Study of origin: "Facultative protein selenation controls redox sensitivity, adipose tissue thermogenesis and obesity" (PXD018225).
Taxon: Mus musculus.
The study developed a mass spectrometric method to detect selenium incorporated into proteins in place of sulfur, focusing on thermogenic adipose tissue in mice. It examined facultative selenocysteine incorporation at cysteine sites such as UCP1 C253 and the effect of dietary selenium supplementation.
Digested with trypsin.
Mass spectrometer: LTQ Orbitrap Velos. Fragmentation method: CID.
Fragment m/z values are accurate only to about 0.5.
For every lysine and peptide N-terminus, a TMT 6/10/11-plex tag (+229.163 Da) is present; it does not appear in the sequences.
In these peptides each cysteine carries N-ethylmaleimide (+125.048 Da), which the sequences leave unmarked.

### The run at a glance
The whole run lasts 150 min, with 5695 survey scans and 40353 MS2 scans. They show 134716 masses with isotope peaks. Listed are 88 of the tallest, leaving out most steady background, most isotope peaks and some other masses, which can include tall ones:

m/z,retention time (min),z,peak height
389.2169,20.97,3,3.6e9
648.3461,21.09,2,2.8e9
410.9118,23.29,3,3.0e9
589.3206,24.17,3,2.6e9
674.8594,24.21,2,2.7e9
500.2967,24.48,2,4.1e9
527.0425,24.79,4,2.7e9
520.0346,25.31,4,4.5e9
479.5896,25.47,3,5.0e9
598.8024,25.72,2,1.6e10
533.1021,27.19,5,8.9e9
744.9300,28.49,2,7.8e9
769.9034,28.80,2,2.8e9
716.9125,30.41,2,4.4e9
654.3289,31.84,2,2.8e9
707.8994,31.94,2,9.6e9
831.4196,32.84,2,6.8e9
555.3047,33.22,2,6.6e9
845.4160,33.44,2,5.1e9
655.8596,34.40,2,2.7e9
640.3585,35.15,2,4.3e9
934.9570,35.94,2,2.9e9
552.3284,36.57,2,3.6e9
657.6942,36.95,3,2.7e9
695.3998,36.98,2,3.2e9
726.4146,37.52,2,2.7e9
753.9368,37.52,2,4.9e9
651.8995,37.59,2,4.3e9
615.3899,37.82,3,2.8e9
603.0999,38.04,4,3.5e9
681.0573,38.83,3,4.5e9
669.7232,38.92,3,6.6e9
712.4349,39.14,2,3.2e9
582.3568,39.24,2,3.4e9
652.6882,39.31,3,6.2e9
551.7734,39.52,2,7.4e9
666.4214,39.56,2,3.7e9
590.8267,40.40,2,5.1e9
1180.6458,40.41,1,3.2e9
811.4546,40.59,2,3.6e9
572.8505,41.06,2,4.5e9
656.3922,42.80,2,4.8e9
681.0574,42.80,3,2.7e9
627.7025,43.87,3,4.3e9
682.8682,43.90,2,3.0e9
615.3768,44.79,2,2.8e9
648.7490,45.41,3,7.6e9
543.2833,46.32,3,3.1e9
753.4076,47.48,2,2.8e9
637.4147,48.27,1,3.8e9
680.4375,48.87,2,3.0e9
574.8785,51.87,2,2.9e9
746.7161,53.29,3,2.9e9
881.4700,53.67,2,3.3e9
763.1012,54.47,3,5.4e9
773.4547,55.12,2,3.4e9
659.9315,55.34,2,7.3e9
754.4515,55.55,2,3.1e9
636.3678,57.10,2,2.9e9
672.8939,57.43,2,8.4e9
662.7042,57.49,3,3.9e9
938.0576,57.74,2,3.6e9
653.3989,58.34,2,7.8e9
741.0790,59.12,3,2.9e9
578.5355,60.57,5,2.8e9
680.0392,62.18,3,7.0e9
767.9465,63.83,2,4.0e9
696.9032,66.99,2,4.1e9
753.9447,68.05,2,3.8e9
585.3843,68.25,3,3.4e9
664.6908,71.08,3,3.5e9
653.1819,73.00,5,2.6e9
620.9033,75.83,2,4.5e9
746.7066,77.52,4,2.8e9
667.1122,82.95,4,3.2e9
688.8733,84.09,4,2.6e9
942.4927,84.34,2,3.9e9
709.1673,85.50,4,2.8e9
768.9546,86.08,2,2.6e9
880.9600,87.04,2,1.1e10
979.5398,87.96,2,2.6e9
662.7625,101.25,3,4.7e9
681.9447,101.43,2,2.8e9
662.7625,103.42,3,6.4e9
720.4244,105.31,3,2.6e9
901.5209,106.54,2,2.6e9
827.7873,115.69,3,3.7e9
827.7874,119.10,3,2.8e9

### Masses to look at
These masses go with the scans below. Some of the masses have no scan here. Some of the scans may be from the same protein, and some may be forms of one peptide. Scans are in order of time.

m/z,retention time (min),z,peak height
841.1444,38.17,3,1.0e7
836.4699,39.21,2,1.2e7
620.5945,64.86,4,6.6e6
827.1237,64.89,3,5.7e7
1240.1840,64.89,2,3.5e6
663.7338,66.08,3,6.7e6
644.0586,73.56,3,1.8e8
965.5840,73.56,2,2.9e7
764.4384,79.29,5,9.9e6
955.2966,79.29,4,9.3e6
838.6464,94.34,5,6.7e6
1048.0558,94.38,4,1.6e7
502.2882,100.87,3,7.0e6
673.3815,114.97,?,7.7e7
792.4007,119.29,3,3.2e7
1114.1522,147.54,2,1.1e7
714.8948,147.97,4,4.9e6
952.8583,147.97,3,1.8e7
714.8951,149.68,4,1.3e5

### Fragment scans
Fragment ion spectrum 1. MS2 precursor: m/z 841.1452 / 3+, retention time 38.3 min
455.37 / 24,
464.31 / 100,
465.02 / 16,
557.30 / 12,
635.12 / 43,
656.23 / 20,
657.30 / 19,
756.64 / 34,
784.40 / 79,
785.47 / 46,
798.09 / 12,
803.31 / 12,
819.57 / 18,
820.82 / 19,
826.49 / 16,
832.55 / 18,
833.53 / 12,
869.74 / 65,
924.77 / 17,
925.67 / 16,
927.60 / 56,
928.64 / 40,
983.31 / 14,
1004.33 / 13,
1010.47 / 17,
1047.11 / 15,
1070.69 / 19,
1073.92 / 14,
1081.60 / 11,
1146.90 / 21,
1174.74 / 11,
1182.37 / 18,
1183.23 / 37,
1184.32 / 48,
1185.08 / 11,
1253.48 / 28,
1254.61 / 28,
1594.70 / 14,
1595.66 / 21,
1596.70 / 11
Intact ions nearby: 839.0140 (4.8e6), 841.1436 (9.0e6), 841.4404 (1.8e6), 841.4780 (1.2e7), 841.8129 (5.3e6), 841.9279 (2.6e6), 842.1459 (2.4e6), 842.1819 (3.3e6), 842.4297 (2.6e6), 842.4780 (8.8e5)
Leading candidate: CVVQPEAGDLNNPPKK
Confidence: high
Protein: Inositol 1,4,5-trisphosphate-gated calcium channel ITPR1 (Itpr1, P11881)
Peak assignments: 464.31 (y4²⁺), 784.40 (b4), 869.74 (y12²⁺), 927.60 (y4), 785.47 (b4 M+1), 635.12 (y7²⁺), 928.64 (y4 M+1), 756.64 (y10²⁺), 1253.48 (b9), 656.23 (b3), 820.82 (y11²⁺), 1010.47 (b6), 1073.92 (b15²⁺), 983.31 (y14²⁺), 1594.70 (b12), 557.30 (b2), 798.09 (b12²⁺), 1081.60 (b7)

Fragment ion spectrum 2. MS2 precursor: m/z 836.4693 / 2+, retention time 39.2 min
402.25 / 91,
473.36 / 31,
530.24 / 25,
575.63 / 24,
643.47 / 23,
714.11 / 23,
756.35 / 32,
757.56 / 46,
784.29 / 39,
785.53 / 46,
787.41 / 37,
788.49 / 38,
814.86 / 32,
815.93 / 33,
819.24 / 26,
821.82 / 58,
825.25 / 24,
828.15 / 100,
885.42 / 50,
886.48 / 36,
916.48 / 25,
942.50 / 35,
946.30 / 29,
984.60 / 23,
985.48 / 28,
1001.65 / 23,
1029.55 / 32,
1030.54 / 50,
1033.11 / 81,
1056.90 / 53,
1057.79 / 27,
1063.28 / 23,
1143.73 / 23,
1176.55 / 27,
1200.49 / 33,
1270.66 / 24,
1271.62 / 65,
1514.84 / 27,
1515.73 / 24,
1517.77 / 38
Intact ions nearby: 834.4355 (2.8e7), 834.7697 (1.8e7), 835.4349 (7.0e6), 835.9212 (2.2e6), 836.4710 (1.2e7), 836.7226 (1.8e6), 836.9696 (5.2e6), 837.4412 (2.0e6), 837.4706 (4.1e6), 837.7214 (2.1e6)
Leading candidate: GDQILEVNSVNVR
Confidence: high
Protein: PDZ domain-containing protein 2 (Pdzd2, E9Q1M1)
Peak assignments: 402.25 (b2), 885.42 (b6), 787.41 (y7), 886.48 (b6 M+1), 1029.55 (y9), 756.35 (b5), 916.48 (y8), 530.24 (b3), 1270.66 (y11), 643.47 (b4), 984.60 (b7)

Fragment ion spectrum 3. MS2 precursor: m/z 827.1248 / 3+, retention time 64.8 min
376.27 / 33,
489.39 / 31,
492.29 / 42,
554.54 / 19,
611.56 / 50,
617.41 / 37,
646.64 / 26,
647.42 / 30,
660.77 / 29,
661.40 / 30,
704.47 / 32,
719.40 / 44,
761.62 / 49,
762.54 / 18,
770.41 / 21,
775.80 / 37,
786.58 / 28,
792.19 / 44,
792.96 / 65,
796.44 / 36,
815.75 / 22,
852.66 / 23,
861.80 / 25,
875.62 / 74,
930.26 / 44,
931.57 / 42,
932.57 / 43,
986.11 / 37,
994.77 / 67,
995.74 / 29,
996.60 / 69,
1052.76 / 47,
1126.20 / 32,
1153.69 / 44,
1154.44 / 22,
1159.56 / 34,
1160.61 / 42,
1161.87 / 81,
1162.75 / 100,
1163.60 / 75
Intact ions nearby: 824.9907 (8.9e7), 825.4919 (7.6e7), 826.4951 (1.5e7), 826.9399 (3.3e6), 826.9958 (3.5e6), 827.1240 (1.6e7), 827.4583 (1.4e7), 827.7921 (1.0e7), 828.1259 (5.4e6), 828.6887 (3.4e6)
Leading candidate: FDEKENVSNCIQLK
Confidence: high
Protein: Malignant T-cell-amplified sequence 1 (Mcts1, Q9DB27)
Peak assignments: 875.62 (b10²⁺), 994.77 (y12²⁺), 611.56 (b6²⁺), 761.62 (b9²⁺), 1052.76 (b13²⁺), 930.26 (y11²⁺), 492.29 (b2), 617.41 (y3), 1159.56 (y7), 376.27 (y1), 704.47 (b8²⁺), 489.39 (y2), 660.77 (b7²⁺), 554.54 (b5²⁺)

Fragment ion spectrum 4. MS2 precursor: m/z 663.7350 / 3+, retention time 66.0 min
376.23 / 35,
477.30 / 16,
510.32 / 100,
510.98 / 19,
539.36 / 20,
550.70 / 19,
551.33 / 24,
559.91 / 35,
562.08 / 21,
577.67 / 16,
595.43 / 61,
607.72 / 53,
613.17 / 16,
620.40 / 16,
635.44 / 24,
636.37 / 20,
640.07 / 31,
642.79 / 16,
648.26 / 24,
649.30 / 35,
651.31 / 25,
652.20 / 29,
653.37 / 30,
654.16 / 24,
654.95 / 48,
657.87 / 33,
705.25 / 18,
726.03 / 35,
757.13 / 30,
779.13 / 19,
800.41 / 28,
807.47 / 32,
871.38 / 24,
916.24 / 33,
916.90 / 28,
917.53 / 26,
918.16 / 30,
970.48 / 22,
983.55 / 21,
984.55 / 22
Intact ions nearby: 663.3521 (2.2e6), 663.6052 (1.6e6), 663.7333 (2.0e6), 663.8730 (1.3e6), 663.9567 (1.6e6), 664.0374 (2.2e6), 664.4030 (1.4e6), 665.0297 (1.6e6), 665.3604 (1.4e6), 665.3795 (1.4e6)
Leading candidate: KLGFDVAFNYK
Confidence: high
Protein: Prostaglandin reductase 1 (Ptgr1, Q91YR9)
Peak assignments: 510.32 (b5²⁺), 595.43 (b7²⁺), 376.23 (y1), 559.91 (b6²⁺), 726.03 (b9²⁺), 657.87 (p-H2O³⁺), 807.47 (b10²⁺), 653.37 (y3), 800.41 (y4), 871.38 (y5), 970.48 (y6), 539.36 (y2)

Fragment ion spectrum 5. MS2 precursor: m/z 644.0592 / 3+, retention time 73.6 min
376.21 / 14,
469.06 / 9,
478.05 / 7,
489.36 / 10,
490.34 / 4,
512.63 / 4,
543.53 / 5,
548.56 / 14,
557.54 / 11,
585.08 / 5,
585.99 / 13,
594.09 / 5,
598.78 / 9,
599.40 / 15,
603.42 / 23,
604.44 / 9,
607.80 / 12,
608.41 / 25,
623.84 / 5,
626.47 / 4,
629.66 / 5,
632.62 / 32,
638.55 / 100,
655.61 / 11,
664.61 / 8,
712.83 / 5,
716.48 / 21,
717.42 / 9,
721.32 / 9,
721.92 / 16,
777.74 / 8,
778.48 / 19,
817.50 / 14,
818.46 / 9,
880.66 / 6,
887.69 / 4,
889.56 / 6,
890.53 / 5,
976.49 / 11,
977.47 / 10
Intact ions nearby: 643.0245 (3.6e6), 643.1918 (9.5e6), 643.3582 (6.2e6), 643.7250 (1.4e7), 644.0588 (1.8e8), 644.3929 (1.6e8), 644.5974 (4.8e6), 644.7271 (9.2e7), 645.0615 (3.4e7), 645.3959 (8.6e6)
Leading candidate: FQLGTLSHTLNIK
Confidence: high
Protein: AP-3 complex subunit beta-1 (Ap3b1, Q9Z1T1)
Peak assignments: 603.42 (y3), 716.48 (y4), 817.50 (y5), 376.21 (y1), 607.80 (b9²⁺), 557.54 (b8²⁺), 976.49 (b7), 655.61 (b10-H2O²⁺), 489.36 (y2), 717.42 (y4 M+1), 598.78 (b9-H2O²⁺), 604.44 (y3 M+1), 818.46 (y5 M+1), 721.32 (b11²⁺), 777.74 (y12²⁺ or b12²⁺), 664.61 (b10²⁺), 478.05 (y6²⁺), 889.56 (b6), 490.34 (y2 M+1)

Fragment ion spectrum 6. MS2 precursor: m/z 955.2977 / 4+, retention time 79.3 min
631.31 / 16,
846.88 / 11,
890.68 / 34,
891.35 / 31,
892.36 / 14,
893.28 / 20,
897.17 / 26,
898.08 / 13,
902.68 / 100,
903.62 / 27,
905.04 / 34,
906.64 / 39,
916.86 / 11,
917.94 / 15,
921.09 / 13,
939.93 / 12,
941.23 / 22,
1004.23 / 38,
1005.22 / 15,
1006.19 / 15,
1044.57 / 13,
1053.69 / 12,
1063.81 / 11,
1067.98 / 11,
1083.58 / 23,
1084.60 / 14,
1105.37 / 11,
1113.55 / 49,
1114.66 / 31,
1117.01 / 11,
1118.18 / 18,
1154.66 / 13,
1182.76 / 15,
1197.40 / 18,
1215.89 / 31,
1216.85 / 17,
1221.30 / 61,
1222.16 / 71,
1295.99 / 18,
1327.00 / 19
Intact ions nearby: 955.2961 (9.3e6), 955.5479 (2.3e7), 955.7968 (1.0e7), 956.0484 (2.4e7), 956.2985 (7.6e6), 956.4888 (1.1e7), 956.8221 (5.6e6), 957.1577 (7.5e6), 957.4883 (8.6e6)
Leading candidate: GAMAATYSALNSSKPTPQLKPIESSILAQR
Confidence: fairly high
Protein: Ribosomal protein S6 kinase alpha-1 (Rps6ka1, P18653)
Peak assignments: 902.68 (b20³⁺), 1113.55 (y10), 906.64 (b14²⁺), 1004.23 (y16²⁺), 905.04 (y14²⁺), 1114.66 (y10 M+1), 1327.00 (y20²⁺), 1118.18 (b18²⁺), 631.31 (b5), 1182.76 (y17²⁺), 1154.66 (y28³⁺)

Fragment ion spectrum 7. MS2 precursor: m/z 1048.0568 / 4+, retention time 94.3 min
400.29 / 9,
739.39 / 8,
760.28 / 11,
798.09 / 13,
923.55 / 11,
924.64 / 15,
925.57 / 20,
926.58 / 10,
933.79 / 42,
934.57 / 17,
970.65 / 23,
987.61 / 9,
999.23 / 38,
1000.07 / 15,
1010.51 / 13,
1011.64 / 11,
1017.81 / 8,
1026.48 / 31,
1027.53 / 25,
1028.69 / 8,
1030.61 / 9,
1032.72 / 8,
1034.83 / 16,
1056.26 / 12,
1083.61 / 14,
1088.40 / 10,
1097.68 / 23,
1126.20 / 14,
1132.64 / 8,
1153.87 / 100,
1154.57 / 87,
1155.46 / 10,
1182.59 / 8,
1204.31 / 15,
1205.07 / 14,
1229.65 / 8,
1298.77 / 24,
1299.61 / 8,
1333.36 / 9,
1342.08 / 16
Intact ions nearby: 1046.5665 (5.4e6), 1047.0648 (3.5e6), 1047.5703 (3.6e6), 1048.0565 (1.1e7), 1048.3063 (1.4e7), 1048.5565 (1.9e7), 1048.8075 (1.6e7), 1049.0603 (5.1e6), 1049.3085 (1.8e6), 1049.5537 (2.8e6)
Leading candidate: AVPEIWTPAGQQSSTTPVLGPSSTANSITASYQQQK
Confidence: fairly high
Protein: Elongator complex protein 1 (Elp1, Q7TT37)
Peak assignments: 1153.87 (y20²⁺), 999.23 (y17²⁺), 1026.48 (b7), 1027.53 (b7 M+1), 970.65 (y16²⁺), 925.57 (b6), 1342.08 (y24²⁺), 1204.31 (y21²⁺), 798.09 (b13²⁺), 1010.51 (y6), 923.55 (y5), 760.28 (y4), 926.58 (b6 M+1), 400.29 (b2), 1182.59 (y8), 739.39 (b5)

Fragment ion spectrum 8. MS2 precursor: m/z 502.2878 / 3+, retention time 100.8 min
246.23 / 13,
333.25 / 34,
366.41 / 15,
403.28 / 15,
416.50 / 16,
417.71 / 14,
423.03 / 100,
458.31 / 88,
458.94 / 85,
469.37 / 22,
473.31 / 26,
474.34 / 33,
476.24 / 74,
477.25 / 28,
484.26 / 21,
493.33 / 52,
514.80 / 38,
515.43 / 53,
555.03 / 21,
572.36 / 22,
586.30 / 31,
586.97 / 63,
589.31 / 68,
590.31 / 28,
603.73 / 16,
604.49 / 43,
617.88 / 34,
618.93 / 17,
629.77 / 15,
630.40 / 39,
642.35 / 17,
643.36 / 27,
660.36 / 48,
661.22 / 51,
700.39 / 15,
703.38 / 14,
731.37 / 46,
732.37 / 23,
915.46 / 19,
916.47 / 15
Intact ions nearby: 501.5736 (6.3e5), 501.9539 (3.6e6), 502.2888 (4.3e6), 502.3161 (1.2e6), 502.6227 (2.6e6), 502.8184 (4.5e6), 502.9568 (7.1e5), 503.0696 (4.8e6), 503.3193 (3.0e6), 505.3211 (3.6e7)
Leading candidate: MDIASPPTSK
Confidence: fairly high
Protein: Histone-lysine N-methyltransferase EZH1 (Ezh1, P70351)
Peak assignments: 423.03 (b6²⁺ or y6²⁺), 458.94 (y7²⁺), 476.24 (b2), 589.31 (b3), 515.43 (y8²⁺), 661.22 (y4), 660.36 (b4), 333.25 (a1), 590.31 (b3 M+1), 477.25 (b2 M+1), 643.36 (y4-H2O or b4-NH3), 642.35 (b4-H2O)

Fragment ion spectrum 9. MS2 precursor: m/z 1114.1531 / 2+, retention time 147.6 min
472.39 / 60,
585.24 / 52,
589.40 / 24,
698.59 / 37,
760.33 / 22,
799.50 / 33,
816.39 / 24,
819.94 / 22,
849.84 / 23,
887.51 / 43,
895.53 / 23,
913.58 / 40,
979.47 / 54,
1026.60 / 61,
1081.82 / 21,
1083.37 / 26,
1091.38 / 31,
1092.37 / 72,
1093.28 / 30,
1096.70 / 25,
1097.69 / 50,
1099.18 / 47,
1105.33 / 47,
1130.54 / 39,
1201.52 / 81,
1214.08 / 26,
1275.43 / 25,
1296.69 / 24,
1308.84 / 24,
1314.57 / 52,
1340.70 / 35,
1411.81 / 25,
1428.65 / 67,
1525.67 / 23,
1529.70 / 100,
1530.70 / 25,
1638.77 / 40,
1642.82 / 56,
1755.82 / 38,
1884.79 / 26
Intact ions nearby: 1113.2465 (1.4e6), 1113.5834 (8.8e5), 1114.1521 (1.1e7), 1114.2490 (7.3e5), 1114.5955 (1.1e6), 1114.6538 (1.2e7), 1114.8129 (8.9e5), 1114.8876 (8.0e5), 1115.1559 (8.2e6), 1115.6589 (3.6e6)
Leading candidate: LEILTNLANEANISTLLR
Confidence: high
Protein: AP-3 complex subunit beta-1 (Ap3b1, Q9Z1T1)
Peak assignments: 1529.70 (y14), 1201.52 (y11), 1428.65 (y13), 1026.60 (b7), 472.39 (b2), 1642.82 (y15), 585.24 (b3), 1314.57 (y12), 1097.69 (b8), 1105.33 (p-H2O²⁺), 887.51 (y8), 1638.77 (b13), 913.58 (b6), 1130.54 (y10), 1755.82 (y16), 698.59 (b4), 1340.70 (b10), 799.50 (b5), 1884.79 (y17), 1411.81 (b11), 1530.70 (y14 M+1), 589.40 (y5), 816.39 (y7), 1296.69 (y12-H2O), 895.53 (b6-H2O), 1525.67 (b12)

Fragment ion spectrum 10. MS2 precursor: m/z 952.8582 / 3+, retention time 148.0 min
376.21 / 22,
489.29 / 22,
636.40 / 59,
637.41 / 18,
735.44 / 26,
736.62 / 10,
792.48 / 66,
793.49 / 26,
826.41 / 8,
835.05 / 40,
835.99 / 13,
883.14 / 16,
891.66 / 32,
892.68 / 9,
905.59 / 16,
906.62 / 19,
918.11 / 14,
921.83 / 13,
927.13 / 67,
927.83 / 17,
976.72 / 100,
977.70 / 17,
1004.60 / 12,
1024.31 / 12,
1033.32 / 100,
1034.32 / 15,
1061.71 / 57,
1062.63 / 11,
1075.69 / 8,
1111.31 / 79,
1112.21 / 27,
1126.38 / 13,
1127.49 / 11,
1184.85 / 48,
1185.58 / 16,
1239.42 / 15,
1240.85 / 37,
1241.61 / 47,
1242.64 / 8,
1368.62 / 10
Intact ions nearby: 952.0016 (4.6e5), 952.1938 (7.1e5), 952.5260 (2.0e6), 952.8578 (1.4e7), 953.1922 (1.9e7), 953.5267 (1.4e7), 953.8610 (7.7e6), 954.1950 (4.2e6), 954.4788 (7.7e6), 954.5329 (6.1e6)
Leading candidate: FESFEDAALEENGLAVIGVFLK
Confidence: high
Protein: Carbonic anhydrase 5B, mitochondrial (Ca5b, Q9QZA0)
Peak assignments: 1033.32 (b17²⁺), 976.72 (b16²⁺), 1111.31 (b19²⁺), 927.13 (b15²⁺), 792.48 (y5), 636.40 (y3), 1061.71 (b18²⁺), 1184.85 (b20²⁺), 1241.61 (b21²⁺), 835.05 (b13²⁺), 1240.85 (y21²⁺), 891.66 (b14²⁺), 735.44 (y4), 793.49 (y5 M+1), 489.29 (y2), 376.21 (y1), 637.41 (y3 M+1), 905.59 (y6), 1239.42 (b9), 918.11 (b15-H2O²⁺), 1126.38 (b8), 1004.60 (y7), 1127.49 (b8 M+1), 1368.62 (b10), 736.62 (y4 M+1), 1075.69 (y8)

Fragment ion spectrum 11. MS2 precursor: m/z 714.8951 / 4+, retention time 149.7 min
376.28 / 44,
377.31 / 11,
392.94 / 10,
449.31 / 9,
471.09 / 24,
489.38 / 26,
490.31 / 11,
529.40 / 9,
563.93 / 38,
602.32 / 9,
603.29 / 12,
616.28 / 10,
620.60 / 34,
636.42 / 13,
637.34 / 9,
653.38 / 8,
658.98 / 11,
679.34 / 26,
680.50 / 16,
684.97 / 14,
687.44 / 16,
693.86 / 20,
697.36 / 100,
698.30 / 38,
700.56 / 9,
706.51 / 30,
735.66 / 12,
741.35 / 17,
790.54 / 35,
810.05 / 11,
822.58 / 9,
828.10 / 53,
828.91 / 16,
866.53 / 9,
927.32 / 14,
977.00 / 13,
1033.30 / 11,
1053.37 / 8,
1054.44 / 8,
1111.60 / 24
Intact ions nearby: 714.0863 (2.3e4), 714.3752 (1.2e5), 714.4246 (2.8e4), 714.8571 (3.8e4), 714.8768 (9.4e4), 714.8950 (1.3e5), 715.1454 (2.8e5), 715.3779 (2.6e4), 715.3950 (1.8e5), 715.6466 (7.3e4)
Same neutral mass as scan 10, in a different charge state, but 2 min later. The peaks in common include that scan's b17²⁺, y1, y2, y3 and y4.
Leading candidate: FESFEDAALEENGLAVIGVFLK
Confidence: fairly high
Protein: Carbonic anhydrase 5B, mitochondrial (Ca5b, Q9QZA0)
Peak assignments: 376.28 (y1), 563.93 (b8²⁺), 489.38 (y2), 636.42 (y3), 735.66 (y4), 490.31 (y2 M+1), 1033.30 (b17²⁺)

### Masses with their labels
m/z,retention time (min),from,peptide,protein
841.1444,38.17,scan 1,CVVQPEAGDLNNPPKK,Itpr1
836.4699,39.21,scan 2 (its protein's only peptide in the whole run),GDQILEVNSVNVR,Pdzd2 (rests on one peptide)
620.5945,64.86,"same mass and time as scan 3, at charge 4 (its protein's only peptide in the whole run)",FDEKENVSNCIQLK,Mcts1 (rests on one peptide)
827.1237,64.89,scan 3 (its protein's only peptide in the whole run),FDEKENVSNCIQLK,Mcts1 (rests on one peptide)
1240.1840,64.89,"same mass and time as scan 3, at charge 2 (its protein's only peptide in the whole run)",FDEKENVSNCIQLK,Mcts1 (rests on one peptide)
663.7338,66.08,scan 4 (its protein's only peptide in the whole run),KLGFDVAFNYK,Ptgr1 (rests on one peptide)
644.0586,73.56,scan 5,FQLGTLSHTLNIK,Ap3b1
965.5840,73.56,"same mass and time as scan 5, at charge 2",FQLGTLSHTLNIK,Ap3b1
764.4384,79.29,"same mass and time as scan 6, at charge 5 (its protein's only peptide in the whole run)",GAMAATYSALNSSKPTPQLKPIESSILAQR,Rps6ka1 (rests on one peptide)
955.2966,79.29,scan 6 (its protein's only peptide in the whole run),GAMAATYSALNSSKPTPQLKPIESSILAQR,Rps6ka1 (rests on one peptide)
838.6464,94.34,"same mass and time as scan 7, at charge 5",AVPEIWTPAGQQSSTTPVLGPSSTANSITASYQQQK,Elp1
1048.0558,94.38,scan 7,AVPEIWTPAGQQSSTTPVLGPSSTANSITASYQQQK,Elp1
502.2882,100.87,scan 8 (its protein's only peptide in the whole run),MDIASPPTSK,Ezh1 (rests on one peptide)
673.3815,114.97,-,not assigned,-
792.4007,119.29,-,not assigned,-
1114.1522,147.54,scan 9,LEILTNLANEANISTLLR,Ap3b1
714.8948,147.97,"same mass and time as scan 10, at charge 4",FESFEDAALEENGLAVIGVFLK,Ca5b
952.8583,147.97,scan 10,FESFEDAALEENGLAVIGVFLK,Ca5b
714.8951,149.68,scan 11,FESFEDAALEENGLAVIGVFLK,Ca5b

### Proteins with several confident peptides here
- Scans 5 and 9: 2 peptides of AP-3 complex subunit beta-1 (Ap3b1, Q9Z1T1). These scans cover residues 391-408 and 618-630 of its 1105 residues.